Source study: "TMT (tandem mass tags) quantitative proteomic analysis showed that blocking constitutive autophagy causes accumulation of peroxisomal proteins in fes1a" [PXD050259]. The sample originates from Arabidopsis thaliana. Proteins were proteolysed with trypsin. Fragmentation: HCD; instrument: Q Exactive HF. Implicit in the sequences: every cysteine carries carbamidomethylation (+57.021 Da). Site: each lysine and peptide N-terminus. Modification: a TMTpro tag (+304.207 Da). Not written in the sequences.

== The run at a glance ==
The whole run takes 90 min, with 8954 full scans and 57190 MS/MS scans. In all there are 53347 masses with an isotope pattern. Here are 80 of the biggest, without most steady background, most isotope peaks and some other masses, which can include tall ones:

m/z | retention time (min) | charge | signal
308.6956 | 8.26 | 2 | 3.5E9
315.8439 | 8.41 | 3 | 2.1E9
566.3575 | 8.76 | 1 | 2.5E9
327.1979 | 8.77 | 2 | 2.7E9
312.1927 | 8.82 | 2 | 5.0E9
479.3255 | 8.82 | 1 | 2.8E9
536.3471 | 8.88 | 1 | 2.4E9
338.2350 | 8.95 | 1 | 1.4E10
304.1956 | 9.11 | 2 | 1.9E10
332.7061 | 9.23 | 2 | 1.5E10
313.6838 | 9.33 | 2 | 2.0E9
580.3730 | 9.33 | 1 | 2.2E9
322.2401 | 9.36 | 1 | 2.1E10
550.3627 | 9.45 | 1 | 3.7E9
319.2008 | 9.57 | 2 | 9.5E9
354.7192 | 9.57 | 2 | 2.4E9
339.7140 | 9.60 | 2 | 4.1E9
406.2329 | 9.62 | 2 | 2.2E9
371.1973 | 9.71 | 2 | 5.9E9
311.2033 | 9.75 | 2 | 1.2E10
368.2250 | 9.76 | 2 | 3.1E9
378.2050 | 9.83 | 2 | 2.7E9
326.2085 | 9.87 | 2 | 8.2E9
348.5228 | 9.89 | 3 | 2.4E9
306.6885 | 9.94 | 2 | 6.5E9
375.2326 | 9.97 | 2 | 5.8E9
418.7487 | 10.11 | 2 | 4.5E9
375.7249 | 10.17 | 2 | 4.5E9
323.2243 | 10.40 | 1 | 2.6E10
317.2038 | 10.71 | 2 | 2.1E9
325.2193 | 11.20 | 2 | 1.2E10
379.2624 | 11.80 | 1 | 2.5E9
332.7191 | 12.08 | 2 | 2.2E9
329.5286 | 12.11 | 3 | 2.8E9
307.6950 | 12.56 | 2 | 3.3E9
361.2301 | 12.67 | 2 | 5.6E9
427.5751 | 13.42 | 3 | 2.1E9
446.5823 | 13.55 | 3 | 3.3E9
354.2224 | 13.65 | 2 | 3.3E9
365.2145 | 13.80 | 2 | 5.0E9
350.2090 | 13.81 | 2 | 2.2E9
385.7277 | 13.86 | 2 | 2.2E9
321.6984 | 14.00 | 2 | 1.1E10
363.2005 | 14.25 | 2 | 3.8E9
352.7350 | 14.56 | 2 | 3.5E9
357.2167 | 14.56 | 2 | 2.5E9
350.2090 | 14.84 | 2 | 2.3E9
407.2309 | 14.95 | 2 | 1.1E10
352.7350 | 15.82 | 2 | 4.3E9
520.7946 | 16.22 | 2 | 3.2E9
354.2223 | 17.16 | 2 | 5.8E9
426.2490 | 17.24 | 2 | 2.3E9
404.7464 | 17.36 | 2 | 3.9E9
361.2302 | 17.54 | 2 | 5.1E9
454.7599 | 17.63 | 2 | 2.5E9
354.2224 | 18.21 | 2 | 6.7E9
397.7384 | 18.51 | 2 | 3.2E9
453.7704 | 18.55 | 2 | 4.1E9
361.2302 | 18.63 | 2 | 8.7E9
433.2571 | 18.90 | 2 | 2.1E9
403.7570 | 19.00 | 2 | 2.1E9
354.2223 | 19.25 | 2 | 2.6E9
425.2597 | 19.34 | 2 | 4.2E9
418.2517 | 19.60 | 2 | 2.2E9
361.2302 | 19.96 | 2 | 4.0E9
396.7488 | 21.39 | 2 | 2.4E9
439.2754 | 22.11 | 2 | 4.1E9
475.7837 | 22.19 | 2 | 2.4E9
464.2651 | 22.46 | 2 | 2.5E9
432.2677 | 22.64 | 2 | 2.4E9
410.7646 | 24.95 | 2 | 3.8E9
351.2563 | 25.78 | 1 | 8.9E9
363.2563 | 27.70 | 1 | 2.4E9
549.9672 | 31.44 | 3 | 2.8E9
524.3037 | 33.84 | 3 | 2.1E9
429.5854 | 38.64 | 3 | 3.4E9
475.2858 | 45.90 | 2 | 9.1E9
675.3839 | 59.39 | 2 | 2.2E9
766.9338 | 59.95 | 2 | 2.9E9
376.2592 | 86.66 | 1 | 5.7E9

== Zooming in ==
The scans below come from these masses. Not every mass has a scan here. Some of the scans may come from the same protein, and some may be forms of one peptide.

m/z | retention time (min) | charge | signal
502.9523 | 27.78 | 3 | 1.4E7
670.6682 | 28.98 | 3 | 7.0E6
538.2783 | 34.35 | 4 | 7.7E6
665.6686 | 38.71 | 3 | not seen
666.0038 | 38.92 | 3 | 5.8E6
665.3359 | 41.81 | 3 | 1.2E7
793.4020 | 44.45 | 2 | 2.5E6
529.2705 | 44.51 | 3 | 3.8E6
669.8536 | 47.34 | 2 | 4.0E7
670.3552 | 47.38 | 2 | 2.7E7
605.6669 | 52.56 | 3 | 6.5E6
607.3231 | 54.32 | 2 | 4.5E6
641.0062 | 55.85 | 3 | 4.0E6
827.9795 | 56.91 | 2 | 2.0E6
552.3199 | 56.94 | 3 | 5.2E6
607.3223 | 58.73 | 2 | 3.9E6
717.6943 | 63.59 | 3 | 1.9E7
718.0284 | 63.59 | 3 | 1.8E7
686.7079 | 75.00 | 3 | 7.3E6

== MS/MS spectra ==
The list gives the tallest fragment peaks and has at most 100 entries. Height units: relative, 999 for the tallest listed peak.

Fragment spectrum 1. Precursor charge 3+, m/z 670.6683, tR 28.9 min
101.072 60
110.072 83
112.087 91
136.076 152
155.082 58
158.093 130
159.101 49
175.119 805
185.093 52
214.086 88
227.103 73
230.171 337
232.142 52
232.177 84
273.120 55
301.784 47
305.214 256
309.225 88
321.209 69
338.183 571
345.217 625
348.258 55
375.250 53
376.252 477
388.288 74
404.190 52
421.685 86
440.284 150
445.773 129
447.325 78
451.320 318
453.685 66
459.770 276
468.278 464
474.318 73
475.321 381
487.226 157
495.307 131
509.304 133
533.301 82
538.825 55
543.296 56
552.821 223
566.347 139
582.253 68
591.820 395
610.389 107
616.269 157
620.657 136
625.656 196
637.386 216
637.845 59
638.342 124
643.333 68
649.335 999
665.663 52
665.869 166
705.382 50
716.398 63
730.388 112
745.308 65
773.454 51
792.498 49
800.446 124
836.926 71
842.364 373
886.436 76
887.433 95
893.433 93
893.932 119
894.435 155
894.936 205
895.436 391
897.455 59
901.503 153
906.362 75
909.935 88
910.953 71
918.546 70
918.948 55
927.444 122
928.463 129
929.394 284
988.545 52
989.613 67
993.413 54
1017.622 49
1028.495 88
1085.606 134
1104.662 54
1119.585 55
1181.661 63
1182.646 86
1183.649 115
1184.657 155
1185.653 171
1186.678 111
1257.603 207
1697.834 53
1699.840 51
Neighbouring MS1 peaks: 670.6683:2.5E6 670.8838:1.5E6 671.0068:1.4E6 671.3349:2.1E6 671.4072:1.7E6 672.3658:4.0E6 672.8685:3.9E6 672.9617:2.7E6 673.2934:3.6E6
Top candidate: RIDTQVSPEEM(ox)NDR
Certainty: 0.99
Protein: Dihydroxy-acid dehydratase, chloroplastic (DHAD, Q9LIR4)
Peak identities: 101.07 is imm(Q); 112.09 is imm(R-NH3); 158.09 is y1-NH3; 175.12 is y1; 273.12 is y2-NH3; 305.21 is cleaved tag; 345.22 is b3^2; 404.19 is y3; 421.69 is y7-CH4SO^2; 453.69 is y7^2; 459.77 is b5^2; 487.23 is y4-CH4SO; 509.30 is b6^2; 552.82 is b7^2; 616.27 is y5-CH4SO; 649.34 is precursor-CH4SO^3; 665.87 is b9^2; 730.39 is b10^2; 745.31 is y6-CH4SO; 773.45 is b4-NH3; 842.36 is y7-CH4SO; 901.50 is b5-NH3; 906.36 is y7; 909.94 is b13-NH3^2; 929.39 is y8-CH4SO; 1184.66 is b8-NH3; 1185.65 is b8-NH3 isotope

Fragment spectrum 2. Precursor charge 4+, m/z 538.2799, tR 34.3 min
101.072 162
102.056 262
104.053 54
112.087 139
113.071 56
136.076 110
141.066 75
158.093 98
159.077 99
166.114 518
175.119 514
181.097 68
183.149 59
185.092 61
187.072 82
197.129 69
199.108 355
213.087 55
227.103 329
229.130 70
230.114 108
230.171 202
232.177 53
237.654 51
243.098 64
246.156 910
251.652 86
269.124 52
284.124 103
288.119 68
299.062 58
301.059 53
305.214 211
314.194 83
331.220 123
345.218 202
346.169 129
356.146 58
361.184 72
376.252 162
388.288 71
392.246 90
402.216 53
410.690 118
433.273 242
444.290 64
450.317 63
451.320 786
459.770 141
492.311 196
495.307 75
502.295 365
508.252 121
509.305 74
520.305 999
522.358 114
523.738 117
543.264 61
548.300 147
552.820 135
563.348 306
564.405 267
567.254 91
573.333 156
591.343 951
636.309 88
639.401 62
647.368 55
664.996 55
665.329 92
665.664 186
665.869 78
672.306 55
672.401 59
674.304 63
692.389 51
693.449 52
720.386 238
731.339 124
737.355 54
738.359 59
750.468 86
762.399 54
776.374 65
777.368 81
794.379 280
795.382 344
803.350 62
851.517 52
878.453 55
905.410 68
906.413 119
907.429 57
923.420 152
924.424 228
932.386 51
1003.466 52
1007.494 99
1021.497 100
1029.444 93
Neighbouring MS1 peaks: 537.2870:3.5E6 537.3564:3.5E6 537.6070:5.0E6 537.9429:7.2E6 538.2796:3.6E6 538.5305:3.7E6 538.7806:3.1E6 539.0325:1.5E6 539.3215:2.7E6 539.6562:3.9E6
Against scan 1, the neutral mass is about 140.11 Da heavier. The peaks in common include scan 1's b3^2, b5^2, b6^2, b7^2, b9^2 and y1. Shifted by that mass, divided by the ion's charge: scan 1's y7^2 to 523.74 (y8^2 here).
Top candidate: RIDTQVSPEEMNDRR
Certainty: 0.99
Protein: Dihydroxy-acid dehydratase, chloroplastic (DHAD, Q9LIR4)
Peak identities: 101.07 is imm(Q); 102.06 is imm(E); 104.05 is imm(M); 112.09 is imm(R-NH3); 158.09 is y1-NH3; 166.11 is y2^2; 175.12 is y1; 305.21 is cleaved tag; 314.19 is y2-NH3; 331.22 is y2; 345.22 is b3^2; 346.17 is y5^2; 410.69 is y6^2; 459.77 is b5^2; 509.31 is b6^2; 523.74 is y8^2; 543.26 is y4-NH3; 552.82 is b7^2; 567.25 is y9^2; 665.87 is b9^2; 672.31 is y11-NH3^2; 672.40 is b3-NH3; 674.30 is y5-NH3; 731.34 is y12^2; 803.35 is y6-NH3; 932.39 is y7-NH3; 1029.44 is y8-NH3
Looks chimeric with: AGSAPEGTQFDAR [z=3] - 246.16 is y2; 361.18 is y3; 433.27 is b2; 508.25 is y4; 520.31 is b3; 591.34 is b4; 636.31 is y5; 737.36 is y6; 794.38 is y7; 923.42 is y8

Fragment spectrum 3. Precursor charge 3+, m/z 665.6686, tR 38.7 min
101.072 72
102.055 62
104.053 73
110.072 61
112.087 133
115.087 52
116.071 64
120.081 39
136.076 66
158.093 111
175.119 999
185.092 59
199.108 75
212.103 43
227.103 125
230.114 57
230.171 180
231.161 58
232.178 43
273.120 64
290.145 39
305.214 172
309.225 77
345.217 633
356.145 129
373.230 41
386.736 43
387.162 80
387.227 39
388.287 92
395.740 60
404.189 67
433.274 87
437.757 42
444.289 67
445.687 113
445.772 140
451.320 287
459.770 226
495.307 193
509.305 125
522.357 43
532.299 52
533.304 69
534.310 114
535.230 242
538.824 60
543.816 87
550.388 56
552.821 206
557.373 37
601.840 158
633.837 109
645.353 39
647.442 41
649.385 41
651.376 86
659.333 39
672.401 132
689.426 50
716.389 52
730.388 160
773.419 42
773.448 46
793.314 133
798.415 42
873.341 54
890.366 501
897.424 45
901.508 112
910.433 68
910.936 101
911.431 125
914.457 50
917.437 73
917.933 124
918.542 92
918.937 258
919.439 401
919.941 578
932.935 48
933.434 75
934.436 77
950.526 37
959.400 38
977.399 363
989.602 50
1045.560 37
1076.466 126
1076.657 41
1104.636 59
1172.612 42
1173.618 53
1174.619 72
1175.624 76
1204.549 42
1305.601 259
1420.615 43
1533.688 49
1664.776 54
Top candidate: RIDTQVSPEEMNDR at M+1
Certainty: 0.99
Protein: Dihydroxy-acid dehydratase, chloroplastic (DHAD, Q9LIR4)
Peak identities: 101.07 is imm(Q); 102.06 is imm(E); 104.05 is imm(M); 112.09 is imm(R-NH3); 158.09 is y1-NH3; 175.12 is y1; 185.09 is SP internal; 199.11 is PE-CO internal; 212.10 is TQ-H2O internal; 227.10 is PE internal; 230.11 is TQ internal; 231.16 is b1^2; 273.12 is y2-NH3; 290.15 is y2; 305.21 is cleaved tag; 345.22 is b3^2; 356.15 is PEE internal; 386.74 is b4-H2O^2; 387.16 is y3-NH3; 387.23 is b4-NH3^2; 395.74 is b4^2; 404.19 is y3; 445.69 is y7^2; 459.77 is b5^2; 509.31 is b6^2; 535.23 is y4; 543.82 is b7-H2O^2; 552.82 is b7^2; 557.37 is b2-NH3; 659.33 is precursor-H2O^3; 672.40 is b3-NH3; 689.43 is b3; 730.39 is b10^2; 773.45 is b4-NH3; 793.31 is y6; 873.34 is y7-NH3; 890.37 is y7; 901.51 is b5-NH3; 918.54 is b5; 977.40 is y8; 1076.47 is y9; 1104.64 is b7; 1420.62 is y12; 1533.69 is y13

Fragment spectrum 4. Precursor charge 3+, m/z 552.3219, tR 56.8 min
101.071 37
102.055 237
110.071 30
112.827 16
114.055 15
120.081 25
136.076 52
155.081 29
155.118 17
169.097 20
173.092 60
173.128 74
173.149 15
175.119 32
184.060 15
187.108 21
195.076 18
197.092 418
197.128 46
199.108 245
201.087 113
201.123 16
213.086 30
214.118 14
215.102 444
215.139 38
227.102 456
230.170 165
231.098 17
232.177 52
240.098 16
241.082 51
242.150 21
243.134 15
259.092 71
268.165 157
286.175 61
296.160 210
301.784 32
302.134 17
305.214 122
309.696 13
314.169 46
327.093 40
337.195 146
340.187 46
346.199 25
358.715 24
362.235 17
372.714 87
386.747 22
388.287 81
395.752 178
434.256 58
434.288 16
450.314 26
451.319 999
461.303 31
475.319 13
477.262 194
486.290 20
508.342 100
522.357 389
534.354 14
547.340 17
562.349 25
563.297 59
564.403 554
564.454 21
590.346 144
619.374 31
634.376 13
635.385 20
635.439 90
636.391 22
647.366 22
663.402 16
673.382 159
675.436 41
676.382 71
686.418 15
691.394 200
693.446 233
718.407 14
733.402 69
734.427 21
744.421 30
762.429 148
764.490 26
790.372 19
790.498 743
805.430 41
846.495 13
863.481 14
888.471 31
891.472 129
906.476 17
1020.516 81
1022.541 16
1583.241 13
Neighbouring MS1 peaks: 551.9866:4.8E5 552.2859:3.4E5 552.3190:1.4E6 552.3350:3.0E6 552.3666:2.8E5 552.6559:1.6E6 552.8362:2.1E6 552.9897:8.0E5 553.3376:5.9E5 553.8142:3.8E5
Top candidate: GDLTAEELAK
Certainty: 0.99
Protein: H/ACA ribonucleoprotein complex subunit 2-like protein (At5g08180, Q9LEY9)
Peak identities: 102.06 is imm(E); 268.17 is LTA-H2O internal; 286.18 is LTA internal; 296.16 is ELA-H2O internal; 302.13 is TAE internal; 305.21 is cleaved tag; 314.17 is ELA internal; 362.24 is b1; 434.29 is y1-NH3; 451.32 is y1; 477.26 is b2; 522.36 is y2; 562.35 is a3; 590.35 is b3; 635.44 is y3; 647.37 is y9^2; 663.40 is a4; 673.38 is b4-H2O; 691.39 is b4; 744.42 is b5-H2O; 762.43 is b5; 764.49 is y4; 863.48 is a6; 891.47 is b6; 1020.52 is b7

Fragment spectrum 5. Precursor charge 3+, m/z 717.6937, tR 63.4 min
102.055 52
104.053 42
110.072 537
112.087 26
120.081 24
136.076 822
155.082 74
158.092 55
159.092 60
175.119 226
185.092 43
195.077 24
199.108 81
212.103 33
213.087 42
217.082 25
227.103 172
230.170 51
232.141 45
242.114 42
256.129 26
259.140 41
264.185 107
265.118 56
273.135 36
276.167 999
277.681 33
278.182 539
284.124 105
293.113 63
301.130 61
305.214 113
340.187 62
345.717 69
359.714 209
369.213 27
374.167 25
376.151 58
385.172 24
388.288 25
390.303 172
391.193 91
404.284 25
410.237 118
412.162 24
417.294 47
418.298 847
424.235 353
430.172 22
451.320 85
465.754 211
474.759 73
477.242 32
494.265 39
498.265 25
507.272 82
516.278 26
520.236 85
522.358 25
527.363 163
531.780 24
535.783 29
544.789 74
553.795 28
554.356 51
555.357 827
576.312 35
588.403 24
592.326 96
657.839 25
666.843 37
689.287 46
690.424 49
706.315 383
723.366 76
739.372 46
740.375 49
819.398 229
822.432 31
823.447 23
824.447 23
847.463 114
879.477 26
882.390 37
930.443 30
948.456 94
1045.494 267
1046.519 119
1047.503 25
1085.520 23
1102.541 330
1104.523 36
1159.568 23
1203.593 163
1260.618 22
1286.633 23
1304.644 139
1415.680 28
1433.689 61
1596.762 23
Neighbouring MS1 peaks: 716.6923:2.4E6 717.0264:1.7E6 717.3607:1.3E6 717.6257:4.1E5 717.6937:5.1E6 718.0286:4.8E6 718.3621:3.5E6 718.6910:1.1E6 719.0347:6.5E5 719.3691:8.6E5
Top candidate: IHYETTGPEIWEDTR
Certainty: 0.99
Protein: Cysteine synthase, chloroplastic/chromoplastic (OASB, P47999)
Peak identities: 102.06 is imm(E); 110.07 is imm(H); 112.09 is imm(R-NH3); 136.08 is imm(Y); 155.08 is GP internal; 158.09 is y1-NH3; 159.09 is imm(W); 175.12 is y1; 199.11 is PE-CO internal; 217.08 is DT internal; 227.10 is PE internal; 256.13 is TGP internal; 259.14 is y2-NH3; 265.12 is YE-CO internal; 273.14 is HY-CO internal; 276.17 is y2; 278.18 is b2^2; 284.12 is GPE internal; 293.11 is YE internal; 301.13 is HY internal; 305.21 is cleaved tag; 340.19 is PEI internal; 359.71 is b3^2; 374.17 is y3-NH3; 385.17 is TGPE internal; 390.30 is a1; 391.19 is y3; 412.16 is HYE-H2O internal; 418.30 is b1; 424.24 is b4^2; 430.17 is HYE internal; 465.75 is b5-H2O^2; 474.76 is b5^2; 516.28 is b6-H2O^2; 520.24 is y4; 527.36 is a2; 544.79 is b7-H2O^2; 553.80 is b7^2; 555.36 is b2; 657.84 is b9-H2O^2; 666.84 is b9^2; 689.29 is y5-NH3; 690.42 is a3; 706.32 is y5; 819.40 is y6; 847.46 is b4; 1045.49 is y8
Looks chimeric with: SAEMVTDEGAIYVTSNR [z=3] - 477.24 is y4; 576.31 is y5; 592.33 is b3; 723.37 is b4; 739.37 is y6; 822.43 is b5

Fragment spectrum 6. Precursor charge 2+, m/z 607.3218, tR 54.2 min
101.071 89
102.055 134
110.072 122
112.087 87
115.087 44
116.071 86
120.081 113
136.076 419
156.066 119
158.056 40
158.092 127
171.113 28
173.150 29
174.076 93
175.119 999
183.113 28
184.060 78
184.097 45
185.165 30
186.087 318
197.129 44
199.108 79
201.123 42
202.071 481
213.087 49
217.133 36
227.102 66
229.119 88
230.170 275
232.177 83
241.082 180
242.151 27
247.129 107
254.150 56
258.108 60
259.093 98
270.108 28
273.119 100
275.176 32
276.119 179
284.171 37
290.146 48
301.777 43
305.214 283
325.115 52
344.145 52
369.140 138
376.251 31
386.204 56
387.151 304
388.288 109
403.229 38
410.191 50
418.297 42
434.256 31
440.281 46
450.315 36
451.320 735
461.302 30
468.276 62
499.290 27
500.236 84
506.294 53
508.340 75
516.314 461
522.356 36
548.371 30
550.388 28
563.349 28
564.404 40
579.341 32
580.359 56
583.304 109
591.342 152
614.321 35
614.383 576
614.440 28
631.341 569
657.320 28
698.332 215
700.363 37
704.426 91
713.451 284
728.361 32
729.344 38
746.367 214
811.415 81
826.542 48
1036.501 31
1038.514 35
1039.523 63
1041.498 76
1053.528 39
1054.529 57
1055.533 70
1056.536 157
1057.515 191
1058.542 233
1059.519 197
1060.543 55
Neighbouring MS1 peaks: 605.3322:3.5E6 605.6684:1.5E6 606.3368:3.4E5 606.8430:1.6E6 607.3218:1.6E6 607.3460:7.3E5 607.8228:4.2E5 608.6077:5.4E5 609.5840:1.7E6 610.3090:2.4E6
Top candidate: YDDLDLR
Certainty: 0.35
Alternative assignments: YDLDLDR - 0.25; YDLDDLR - 0.10
These differ by one swap of neighbours.
Peak identities (first sequence): 112.09 is imm(R-NH3); 136.08 is imm(Y); 158.09 is y1-NH3; 175.12 is y1; 305.21 is cleaved tag; 344.15 is DDL internal; 386.20 is y3-NH3; 403.23 is y3; 440.28 is a1; 468.28 is b1; 499.29 is y4-NH3; 516.31 is y4; 583.30 is b2; 631.34 is y5; 698.33 is b3; 728.36 is y6-H2O; 729.34 is y6-NH3; 746.37 is y6; 811.42 is b4; 1039.52 is b6

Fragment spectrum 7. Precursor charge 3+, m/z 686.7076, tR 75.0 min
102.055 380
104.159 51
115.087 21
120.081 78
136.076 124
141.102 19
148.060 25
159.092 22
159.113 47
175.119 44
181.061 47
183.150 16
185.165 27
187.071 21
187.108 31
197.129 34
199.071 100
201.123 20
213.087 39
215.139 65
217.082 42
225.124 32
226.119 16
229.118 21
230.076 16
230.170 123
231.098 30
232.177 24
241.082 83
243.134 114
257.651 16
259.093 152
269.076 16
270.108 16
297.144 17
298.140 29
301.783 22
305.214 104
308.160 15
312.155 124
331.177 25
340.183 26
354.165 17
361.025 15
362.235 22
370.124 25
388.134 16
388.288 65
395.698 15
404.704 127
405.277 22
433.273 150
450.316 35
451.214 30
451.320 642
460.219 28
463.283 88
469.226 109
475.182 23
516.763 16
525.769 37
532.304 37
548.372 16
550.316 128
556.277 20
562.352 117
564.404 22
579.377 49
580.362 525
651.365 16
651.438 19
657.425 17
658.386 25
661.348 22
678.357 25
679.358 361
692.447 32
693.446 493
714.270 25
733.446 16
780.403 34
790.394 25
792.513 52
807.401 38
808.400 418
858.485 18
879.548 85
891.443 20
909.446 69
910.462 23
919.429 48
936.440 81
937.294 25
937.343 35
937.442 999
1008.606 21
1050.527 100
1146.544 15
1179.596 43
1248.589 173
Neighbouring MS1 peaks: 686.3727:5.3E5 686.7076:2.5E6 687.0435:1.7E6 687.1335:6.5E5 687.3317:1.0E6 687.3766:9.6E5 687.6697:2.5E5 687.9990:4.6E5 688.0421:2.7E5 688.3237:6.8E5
Top candidate: GTSEEELESVLEK
Certainty: 0.99
Protein: Cullin-4 (CUL4, Q8LGH4)
Peak identities: 102.06 is imm(E); 159.11 is SV-CO internal; 187.11 is SV internal; 199.07 is SE-H2O internal; 215.14 is EL-CO internal; 217.08 is SE internal; 225.12 is EL-H2O internal; 231.10 is EE-CO internal; 241.08 is EE-H2O internal; 243.13 is EL internal; 259.09 is EE internal; 305.21 is cleaved tag; 362.24 is b1; 370.12 is EEE-H2O internal; 388.13 is EEE internal; 451.32 is y1; 463.28 is b2; 532.30 is b3-H2O; 550.32 is b3; 562.35 is y2-H2O; 580.36 is y2; 651.37 is a4; 661.35 is b4-H2O; 679.36 is b4; 693.45 is y3; 780.40 is a5; 790.39 is b5-H2O; 792.51 is y4; 808.40 is b5; 879.55 is y5; 909.45 is a6; 919.43 is b6-H2O; 937.44 is b6; 1050.53 is b7; 1248.59 is b9-H2O

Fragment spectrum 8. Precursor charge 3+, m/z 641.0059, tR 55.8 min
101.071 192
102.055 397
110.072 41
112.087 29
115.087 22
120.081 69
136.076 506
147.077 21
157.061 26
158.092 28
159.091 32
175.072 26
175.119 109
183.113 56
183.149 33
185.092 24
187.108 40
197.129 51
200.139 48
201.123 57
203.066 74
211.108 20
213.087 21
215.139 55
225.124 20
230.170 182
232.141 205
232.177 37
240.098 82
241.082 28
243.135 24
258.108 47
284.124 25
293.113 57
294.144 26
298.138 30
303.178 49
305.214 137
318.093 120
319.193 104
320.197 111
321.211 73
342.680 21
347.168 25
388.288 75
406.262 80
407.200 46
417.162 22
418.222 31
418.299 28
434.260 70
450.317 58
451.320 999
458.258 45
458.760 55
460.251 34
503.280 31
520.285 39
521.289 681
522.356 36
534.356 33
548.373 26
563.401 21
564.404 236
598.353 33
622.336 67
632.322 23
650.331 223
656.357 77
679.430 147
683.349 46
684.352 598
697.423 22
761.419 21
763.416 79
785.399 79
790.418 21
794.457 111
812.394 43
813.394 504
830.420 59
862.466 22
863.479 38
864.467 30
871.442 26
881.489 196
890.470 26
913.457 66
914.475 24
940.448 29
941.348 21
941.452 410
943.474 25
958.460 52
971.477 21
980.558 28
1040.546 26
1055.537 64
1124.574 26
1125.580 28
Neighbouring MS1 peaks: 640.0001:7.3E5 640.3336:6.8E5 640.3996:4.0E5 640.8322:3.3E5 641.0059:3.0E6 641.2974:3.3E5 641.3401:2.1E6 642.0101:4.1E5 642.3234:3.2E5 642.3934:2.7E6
Top candidate: TDYEQVSDDIK
Certainty: 0.99
Protein: H/ACA ribonucleoprotein complex subunit 2-like protein (At5g08180, Q9LEY9)
Peak identities: 101.07 is imm(Q); 102.06 is imm(E); 136.08 is imm(Y); 175.07 is SD-CO internal; 187.11 is VS internal; 203.07 is SD internal; 240.10 is EQ-H2O internal; 258.11 is EQ internal; 293.11 is YE internal; 305.21 is cleaved tag; 318.09 is SDD internal; 406.26 is b1; 417.16 is VSDD internal; 451.32 is y1; 503.28 is b2-H2O; 521.29 is b2; 564.40 is y2; 656.36 is a3; 679.43 is y3; 684.35 is b3; 785.40 is a4; 794.46 is y4; 813.39 is b4; 863.48 is y5-H2O; 864.47 is y5-NH3; 881.49 is y5; 913.46 is a5; 941.45 is b5; 980.56 is y6

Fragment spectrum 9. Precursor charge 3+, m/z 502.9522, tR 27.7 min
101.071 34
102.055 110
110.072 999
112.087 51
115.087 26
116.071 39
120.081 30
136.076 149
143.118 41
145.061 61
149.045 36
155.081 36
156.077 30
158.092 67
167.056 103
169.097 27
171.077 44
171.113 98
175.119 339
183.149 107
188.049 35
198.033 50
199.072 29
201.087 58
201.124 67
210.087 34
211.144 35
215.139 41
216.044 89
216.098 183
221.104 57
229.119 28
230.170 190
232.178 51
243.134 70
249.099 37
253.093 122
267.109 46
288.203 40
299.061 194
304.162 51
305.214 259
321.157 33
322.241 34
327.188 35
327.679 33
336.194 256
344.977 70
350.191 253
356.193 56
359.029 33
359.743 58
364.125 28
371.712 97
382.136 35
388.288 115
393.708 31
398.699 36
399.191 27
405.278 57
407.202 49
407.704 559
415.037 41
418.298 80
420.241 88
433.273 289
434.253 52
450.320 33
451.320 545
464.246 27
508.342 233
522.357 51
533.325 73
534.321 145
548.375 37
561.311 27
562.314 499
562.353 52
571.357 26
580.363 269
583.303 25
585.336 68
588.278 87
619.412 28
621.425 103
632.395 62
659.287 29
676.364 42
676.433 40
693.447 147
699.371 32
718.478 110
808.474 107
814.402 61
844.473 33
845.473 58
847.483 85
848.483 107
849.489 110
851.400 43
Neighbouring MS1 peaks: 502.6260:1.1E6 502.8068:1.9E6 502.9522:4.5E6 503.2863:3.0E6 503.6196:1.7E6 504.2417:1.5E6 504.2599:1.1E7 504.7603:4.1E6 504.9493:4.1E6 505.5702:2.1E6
Top candidate: QEHDLEK
Certainty: 0.99
Protein: Autophagy-related protein 8f (ATG8F, Q8VYK7)
Peak identities: 101.07 is imm(Q); 102.06 is imm(E); 110.07 is imm(H); 201.12 is DL-CO internal; 215.14 is LE-CO internal; 229.12 is DL internal; 243.13 is LE internal; 249.10 is EH-H2O internal; 253.09 is HD internal; 267.11 is EH internal; 305.21 is cleaved tag; 350.19 is b3^2; 364.13 is EHD-H2O internal; 382.14 is EHD internal; 398.70 is b4-H2O^2; 399.19 is b4-NH3^2; 405.28 is a1; 407.70 is b4^2; 433.27 is b1; 451.32 is y1; 464.25 is b5^2; 534.32 is a2; 562.31 is b2; 562.35 is y2-H2O; 580.36 is y2; 693.45 is y3; 699.37 is b3; 808.47 is y4; 814.40 is b4

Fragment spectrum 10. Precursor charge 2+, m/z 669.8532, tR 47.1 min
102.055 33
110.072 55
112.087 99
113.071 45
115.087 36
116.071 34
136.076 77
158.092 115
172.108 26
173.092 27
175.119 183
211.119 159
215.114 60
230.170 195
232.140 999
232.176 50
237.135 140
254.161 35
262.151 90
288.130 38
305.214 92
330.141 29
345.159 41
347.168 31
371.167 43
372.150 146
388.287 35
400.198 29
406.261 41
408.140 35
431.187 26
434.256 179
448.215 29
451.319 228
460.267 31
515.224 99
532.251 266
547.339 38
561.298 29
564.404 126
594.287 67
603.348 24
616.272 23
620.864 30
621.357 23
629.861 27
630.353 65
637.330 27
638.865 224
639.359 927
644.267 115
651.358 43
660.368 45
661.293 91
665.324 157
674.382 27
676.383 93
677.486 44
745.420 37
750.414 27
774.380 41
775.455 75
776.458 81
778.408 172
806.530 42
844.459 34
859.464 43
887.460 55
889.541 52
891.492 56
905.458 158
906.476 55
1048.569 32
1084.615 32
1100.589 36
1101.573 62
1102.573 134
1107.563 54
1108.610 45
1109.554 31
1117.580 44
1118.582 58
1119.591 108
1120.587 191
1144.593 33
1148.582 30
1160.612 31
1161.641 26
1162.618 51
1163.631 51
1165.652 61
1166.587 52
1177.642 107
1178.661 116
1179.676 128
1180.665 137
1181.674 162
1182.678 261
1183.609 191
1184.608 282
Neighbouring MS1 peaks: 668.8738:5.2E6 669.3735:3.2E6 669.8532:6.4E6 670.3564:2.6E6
Top candidate: ECALLTDGR
Certainty: 0.99
Protein: Dihydroxy-acid dehydratase, chloroplastic (DHAD, Q9LIR4)
Peak identities: 102.06 is imm(E); 112.09 is imm(R-NH3); 158.09 is y1-NH3; 175.12 is y1; 215.11 is y2-NH3; 232.14 is y2; 305.21 is cleaved tag; 330.14 is y3-NH3; 345.16 is CAL internal; 347.17 is y3; 406.26 is a1; 431.19 is y4-NH3; 434.26 is b1; 448.22 is y4; 561.30 is y5; 594.29 is b2; 637.33 is a3; 665.32 is b3; 674.38 is y6; 745.42 is y7; 750.41 is a4; 778.41 is b4; 891.49 is b5; 905.46 is y8; 1107.56 is b7

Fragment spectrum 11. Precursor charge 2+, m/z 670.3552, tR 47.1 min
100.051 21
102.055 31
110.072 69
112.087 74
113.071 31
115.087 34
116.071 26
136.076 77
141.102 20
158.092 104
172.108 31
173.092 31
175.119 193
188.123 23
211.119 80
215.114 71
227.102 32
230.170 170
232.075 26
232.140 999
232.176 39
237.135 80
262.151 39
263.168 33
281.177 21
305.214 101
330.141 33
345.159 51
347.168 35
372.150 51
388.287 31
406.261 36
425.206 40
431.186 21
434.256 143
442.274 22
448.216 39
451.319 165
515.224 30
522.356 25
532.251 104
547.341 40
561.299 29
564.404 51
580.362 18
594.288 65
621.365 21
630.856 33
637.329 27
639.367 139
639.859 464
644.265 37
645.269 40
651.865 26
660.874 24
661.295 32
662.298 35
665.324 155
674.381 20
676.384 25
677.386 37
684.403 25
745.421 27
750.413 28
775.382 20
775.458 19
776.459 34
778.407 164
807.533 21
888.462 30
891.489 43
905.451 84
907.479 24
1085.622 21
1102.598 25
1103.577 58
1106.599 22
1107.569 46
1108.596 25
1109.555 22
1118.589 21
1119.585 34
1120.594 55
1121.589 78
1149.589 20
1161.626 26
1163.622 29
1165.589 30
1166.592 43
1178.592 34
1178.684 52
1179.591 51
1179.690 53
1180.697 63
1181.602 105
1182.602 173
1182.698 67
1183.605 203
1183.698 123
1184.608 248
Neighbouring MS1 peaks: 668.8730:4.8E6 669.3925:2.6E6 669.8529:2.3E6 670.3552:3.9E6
Top candidate: ECALLTDGR at M+1
Certainty: 0.99
Protein: Dihydroxy-acid dehydratase, chloroplastic (DHAD, Q9LIR4)
Peak identities: 102.06 is imm(E); 112.09 is imm(R-NH3); 158.09 is y1-NH3; 175.12 is y1; 215.11 is y2-NH3; 232.14 is y2; 305.21 is cleaved tag; 330.14 is y3-NH3; 345.16 is CAL internal; 347.17 is y3; 406.26 is a1; 431.19 is y4-NH3; 434.26 is b1; 448.22 is y4; 561.30 is y5; 594.29 is b2; 637.33 is a3; 665.32 is b3; 674.38 is y6; 745.42 is y7; 750.41 is a4; 778.41 is b4; 891.49 is b5; 905.45 is y8; 1107.57 is b7

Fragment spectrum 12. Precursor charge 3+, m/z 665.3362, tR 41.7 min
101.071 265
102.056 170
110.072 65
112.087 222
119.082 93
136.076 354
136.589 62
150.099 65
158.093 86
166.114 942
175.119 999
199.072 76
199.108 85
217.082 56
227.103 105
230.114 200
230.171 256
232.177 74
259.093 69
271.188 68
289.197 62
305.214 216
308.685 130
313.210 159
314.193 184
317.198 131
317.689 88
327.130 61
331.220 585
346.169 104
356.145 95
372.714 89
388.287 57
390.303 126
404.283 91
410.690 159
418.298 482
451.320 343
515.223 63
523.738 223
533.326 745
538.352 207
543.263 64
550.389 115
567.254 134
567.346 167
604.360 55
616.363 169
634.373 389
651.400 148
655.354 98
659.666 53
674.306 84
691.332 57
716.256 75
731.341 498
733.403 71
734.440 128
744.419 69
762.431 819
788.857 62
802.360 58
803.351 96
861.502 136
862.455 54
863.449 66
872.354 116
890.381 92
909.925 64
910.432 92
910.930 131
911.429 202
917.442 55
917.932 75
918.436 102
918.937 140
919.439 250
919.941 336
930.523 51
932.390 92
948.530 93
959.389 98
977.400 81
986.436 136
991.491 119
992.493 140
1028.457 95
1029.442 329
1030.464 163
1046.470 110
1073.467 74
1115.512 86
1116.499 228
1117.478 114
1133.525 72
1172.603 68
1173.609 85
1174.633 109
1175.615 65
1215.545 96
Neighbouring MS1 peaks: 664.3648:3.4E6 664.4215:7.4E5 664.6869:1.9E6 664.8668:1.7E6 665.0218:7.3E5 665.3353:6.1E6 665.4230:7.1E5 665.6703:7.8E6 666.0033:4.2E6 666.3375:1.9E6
Against scan 2, the neutral mass is about 156.10 Da lighter. The peaks in common include that scan's y1, y2, y2^2, y5^2, y6^2, y8^2, y9^2 and y12^2.
Top candidate: IDTQVSPEEMNDRR
Certainty: 0.99
Protein: Dihydroxy-acid dehydratase, chloroplastic (DHAD, Q9LIR4)
Peak identities: 101.07 is imm(Q); 102.06 is imm(E); 112.09 is imm(R-NH3); 158.09 is y1-NH3; 166.11 is y2^2; 175.12 is y1; 199.07 is DT-H2O internal; 199.11 is PE-CO internal; 217.08 is DT internal; 227.10 is PE internal; 230.11 is TQ internal; 259.09 is EE internal; 305.21 is cleaved tag; 313.21 is y2-H2O; 314.19 is y2-NH3; 331.22 is y2; 346.17 is y5^2; 356.15 is PEE internal; 390.30 is a1; 410.69 is y6^2; 418.30 is b1; 515.22 is y8-NH3^2; 523.74 is y8^2; 533.33 is b2; 543.26 is y4-NH3; 567.25 is y9^2; 616.36 is b3-H2O; 634.37 is b3; 659.67 is precursor-NH3^3; 674.31 is y5-NH3; 691.33 is y5; 716.26 is PEEMND internal; 731.34 is y12^2; 734.44 is a4; 744.42 is b4-H2O; 762.43 is b4; 788.86 is y13^2; 802.36 is y6-H2O; 803.35 is y6-NH3; 861.50 is b5; 930.52 is b6-H2O; 932.39 is y7-NH3; 948.53 is b6; 1028.46 is y8-H2O; 1029.44 is y8-NH3; 1046.47 is y8; 1174.63 is b8; 1215.55 is y10-NH3

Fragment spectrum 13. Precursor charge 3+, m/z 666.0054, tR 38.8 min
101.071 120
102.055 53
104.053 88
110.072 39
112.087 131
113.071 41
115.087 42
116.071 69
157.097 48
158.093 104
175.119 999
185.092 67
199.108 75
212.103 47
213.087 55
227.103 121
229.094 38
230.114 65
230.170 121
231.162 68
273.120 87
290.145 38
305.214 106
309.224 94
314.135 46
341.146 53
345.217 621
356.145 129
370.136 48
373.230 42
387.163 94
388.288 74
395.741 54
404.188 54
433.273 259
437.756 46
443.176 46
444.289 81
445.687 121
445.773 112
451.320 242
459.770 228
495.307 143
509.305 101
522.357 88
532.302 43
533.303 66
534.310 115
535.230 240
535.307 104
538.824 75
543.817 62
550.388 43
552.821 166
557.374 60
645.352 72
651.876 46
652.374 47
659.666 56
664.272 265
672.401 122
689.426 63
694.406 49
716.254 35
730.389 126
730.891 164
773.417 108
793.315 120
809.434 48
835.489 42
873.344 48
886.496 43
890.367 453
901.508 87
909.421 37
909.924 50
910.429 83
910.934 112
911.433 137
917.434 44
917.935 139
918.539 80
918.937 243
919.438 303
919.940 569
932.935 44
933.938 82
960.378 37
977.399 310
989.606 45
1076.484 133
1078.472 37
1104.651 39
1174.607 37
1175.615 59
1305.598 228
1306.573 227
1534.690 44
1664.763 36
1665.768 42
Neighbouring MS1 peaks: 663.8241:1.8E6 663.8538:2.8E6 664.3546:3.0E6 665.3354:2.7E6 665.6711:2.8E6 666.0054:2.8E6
Top candidate: RIDTQVSPEEMNDR at M+2
Certainty: 0.99
Protein: Dihydroxy-acid dehydratase, chloroplastic (DHAD, Q9LIR4)
Peak identities: 101.07 is imm(Q); 102.06 is imm(E); 104.05 is imm(M); 112.09 is imm(R-NH3); 157.10 is SP-CO internal; 158.09 is y1-NH3; 175.12 is y1; 185.09 is SP internal; 199.11 is PE-CO internal; 212.10 is TQ-H2O internal; 227.10 is PE internal; 230.11 is TQ internal; 231.16 is b1^2; 273.12 is y2-NH3; 290.15 is y2; 305.21 is cleaved tag; 314.14 is SPE internal; 345.22 is b3^2; 356.15 is PEE internal; 387.16 is y3-NH3; 395.74 is b4^2; 404.19 is y3; 443.18 is SPEE internal; 445.69 is y7^2; 459.77 is b5^2; 509.31 is b6^2; 535.23 is y4; 543.82 is b7-H2O^2; 552.82 is b7^2; 557.37 is b2-NH3; 659.67 is precursor-NH3^3; 664.27 is y5; 672.40 is b3-NH3; 689.43 is b3; 716.25 is PEEMND internal; 730.39 is b10^2; 730.89 is b10^2 isotope; 793.32 is y6; 873.34 is y7-NH3; 890.37 is y7; 901.51 is b5-NH3; 918.54 is b5; 960.38 is y8-NH3; 977.40 is y8

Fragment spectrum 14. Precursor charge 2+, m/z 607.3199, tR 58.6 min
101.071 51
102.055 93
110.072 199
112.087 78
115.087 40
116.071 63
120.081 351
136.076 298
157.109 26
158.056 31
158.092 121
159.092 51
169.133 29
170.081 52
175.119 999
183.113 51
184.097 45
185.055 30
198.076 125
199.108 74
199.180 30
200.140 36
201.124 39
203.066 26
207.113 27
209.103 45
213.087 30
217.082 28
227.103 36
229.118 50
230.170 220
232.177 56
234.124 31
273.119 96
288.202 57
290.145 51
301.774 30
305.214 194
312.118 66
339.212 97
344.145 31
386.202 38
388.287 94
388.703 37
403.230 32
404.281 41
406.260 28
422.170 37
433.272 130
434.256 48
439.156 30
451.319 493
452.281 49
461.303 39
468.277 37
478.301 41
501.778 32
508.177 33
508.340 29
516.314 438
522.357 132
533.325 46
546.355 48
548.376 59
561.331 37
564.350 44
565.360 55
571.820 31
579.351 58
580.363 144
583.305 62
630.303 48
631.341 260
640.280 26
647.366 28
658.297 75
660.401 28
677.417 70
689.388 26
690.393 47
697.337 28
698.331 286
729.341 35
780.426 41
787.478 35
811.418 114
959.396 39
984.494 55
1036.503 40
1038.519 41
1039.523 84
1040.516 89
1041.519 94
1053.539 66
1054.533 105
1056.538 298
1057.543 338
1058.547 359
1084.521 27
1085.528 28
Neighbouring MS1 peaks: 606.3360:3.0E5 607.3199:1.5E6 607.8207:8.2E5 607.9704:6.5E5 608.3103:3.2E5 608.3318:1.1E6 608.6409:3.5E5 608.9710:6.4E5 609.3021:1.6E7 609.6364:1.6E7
Top candidate: YDLDDLR
Certainty: 0.50
Alternative assignments: YDDLDLR - 0.40
These differ by one swap of neighbours.
Protein: DGCR14-like protein (F17A17.13, Q9S7V6), if the peptide is right
Peak identities (first sequence): 112.09 is imm(R-NH3); 136.08 is imm(Y); 157.11 is y1-H2O; 158.09 is y1-NH3; 175.12 is y1; 288.20 is y2; 305.21 is cleaved tag; 344.15 is DLD internal; 386.20 is y3-NH3; 403.23 is y3; 468.28 is b1; 583.31 is b2; 631.34 is y5; 729.34 is y6-NH3; 811.42 is b4; 1039.52 is b6

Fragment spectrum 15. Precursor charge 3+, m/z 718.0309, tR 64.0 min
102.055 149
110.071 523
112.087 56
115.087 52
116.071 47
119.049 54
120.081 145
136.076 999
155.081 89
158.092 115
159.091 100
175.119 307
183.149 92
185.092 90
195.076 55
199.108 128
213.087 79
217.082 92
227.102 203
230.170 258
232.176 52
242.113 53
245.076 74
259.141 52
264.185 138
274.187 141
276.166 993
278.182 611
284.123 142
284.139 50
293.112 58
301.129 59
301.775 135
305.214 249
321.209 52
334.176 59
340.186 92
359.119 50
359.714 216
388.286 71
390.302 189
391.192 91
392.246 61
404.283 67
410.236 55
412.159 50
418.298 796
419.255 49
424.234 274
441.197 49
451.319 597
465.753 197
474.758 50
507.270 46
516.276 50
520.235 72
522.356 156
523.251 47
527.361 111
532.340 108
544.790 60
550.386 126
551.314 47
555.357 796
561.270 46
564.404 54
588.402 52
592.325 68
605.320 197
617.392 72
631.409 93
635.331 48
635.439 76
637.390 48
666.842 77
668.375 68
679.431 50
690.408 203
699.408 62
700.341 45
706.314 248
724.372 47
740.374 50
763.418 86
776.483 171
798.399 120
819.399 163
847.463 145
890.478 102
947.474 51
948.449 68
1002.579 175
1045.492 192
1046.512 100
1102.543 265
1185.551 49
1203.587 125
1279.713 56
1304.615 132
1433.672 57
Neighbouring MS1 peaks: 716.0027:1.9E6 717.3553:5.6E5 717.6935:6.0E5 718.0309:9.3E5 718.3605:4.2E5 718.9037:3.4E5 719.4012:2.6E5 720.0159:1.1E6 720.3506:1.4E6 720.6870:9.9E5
Top candidate: IHYETTGPEIWEDTR at M+1
Certainty: 0.99
Protein: Cysteine synthase, chloroplastic/chromoplastic (OASB, P47999)
Peak identities: 102.06 is imm(E); 110.07 is imm(H); 112.09 is imm(R-NH3); 136.08 is imm(Y); 155.08 is GP internal; 158.09 is y1-NH3; 159.09 is imm(W); 175.12 is y1; 199.11 is PE-CO internal; 217.08 is DT internal; 227.10 is PE internal; 245.08 is ED internal; 259.14 is y2-NH3; 276.17 is y2; 278.18 is b2^2; 284.12 is GPE internal; 293.11 is YE internal; 301.13 is HY internal; 305.21 is cleaved tag; 340.19 is PEI internal; 359.71 is b3^2; 390.30 is a1; 391.19 is y3; 418.30 is b1; 424.23 is b4^2; 465.75 is b5-H2O^2; 474.76 is b5^2; 516.28 is b6-H2O^2; 520.24 is y4; 523.25 is y8^2; 527.36 is a2; 544.79 is b7-H2O^2; 555.36 is b2; 666.84 is b9^2; 706.31 is y5; 819.40 is y6; 847.46 is b4; 948.45 is y7; 1045.49 is y8; 1185.55 is y10-H2O; 1304.62 is y11

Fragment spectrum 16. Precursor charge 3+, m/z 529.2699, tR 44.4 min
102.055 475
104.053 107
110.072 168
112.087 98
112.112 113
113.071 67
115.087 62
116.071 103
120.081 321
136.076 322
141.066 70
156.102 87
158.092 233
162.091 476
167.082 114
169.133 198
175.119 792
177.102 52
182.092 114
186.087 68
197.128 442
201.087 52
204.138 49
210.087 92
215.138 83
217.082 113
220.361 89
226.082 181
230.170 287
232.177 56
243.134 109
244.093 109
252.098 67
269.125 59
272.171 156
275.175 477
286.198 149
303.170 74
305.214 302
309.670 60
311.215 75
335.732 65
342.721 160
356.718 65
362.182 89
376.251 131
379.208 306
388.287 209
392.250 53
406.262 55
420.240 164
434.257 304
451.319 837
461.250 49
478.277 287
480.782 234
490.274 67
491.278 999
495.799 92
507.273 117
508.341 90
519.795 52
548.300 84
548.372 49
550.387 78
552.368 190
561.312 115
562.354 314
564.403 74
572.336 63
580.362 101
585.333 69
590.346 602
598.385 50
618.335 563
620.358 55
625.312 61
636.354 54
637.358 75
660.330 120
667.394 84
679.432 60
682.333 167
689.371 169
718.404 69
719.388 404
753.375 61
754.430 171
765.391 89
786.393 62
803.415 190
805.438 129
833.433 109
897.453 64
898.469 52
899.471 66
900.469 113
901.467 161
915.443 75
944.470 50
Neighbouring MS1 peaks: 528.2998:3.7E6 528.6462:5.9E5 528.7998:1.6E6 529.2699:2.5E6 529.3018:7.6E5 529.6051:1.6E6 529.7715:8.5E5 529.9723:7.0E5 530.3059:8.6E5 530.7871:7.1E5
Top candidate: EGVENAGM(ox)VGFR
Certainty: 0.99
Protein: Dihydroxy-acid dehydratase, chloroplastic (DHAD, Q9LIR4)
Peak identities: 102.06 is imm(E); 104.05 is imm(M); 112.09 is imm(R-NH3); 120.08 is imm(F); 158.09 is y1-NH3; 175.12 is y1; 305.21 is cleaved tag; 362.18 is y3-NH3; 379.21 is y3; 406.26 is a1; 434.26 is b1; 461.25 is y4-NH3; 478.28 is y4; 491.28 is b2; 561.31 is y5-CH4SO; 562.35 is a3; 572.34 is b3-H2O; 590.35 is b3; 618.34 is y6-CH4SO; 625.31 is y5; 682.33 is y6; 689.37 is y7-CH4SO; 719.39 is b4; 753.38 is y7; 803.42 is y8-CH4SO; 805.44 is a5; 833.43 is b5; 944.47 is b7-NH3

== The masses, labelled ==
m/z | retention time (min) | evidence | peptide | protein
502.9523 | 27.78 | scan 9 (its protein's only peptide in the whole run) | QEHDLEK | ATG8F (rests on one peptide)
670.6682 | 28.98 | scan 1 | RIDTQVSPEEM(ox)NDR | DHAD
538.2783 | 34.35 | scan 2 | RIDTQVSPEEMNDRR | DHAD
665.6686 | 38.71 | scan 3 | RIDTQVSPEEMNDR at M+1 | DHAD
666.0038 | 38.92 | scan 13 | RIDTQVSPEEMNDR at M+2 | DHAD
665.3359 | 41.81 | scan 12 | IDTQVSPEEMNDRR | DHAD
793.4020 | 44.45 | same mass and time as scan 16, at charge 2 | EGVENAGM(ox)VGFR | DHAD
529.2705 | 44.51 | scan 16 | EGVENAGM(ox)VGFR | DHAD
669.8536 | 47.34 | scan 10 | ECALLTDGR | DHAD
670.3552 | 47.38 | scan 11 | ECALLTDGR at M+1 | DHAD
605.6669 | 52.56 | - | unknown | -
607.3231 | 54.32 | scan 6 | YDDLDLR (only a guess) | -
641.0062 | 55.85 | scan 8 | TDYEQVSDDIK | At5g08180
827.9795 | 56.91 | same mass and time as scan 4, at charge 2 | GDLTAEELAK | At5g08180
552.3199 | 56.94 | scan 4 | GDLTAEELAK | At5g08180
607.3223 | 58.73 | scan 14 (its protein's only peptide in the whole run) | YDLDDLR (uncertain) | F17A17.13, if the peptide is right (rests on one peptide)
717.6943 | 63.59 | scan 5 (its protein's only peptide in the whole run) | IHYETTGPEIWEDTR | OASB (rests on one peptide)
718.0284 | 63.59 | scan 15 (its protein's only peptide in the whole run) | IHYETTGPEIWEDTR at M+1 | OASB (rests on one peptide)
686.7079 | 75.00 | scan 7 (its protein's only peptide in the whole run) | GTSEEELESVLEK | CUL4 (rests on one peptide)

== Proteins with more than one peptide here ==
- Scans 1, 2, 3, 10, 11, 12, 13 and 16: 5 peptides of Dihydroxy-acid dehydratase, chloroplastic (DHAD, Q9LIR4). These scans cover residues 113-124, 513-521 and 561-575 of its 608 residues.
- Scans 4 and 8: 2 peptides of H/ACA ribonucleoprotein complex subunit 2-like protein (At5g08180, Q9LEY9). These scans cover residues 127-136 and 139-149 of its 156 residues.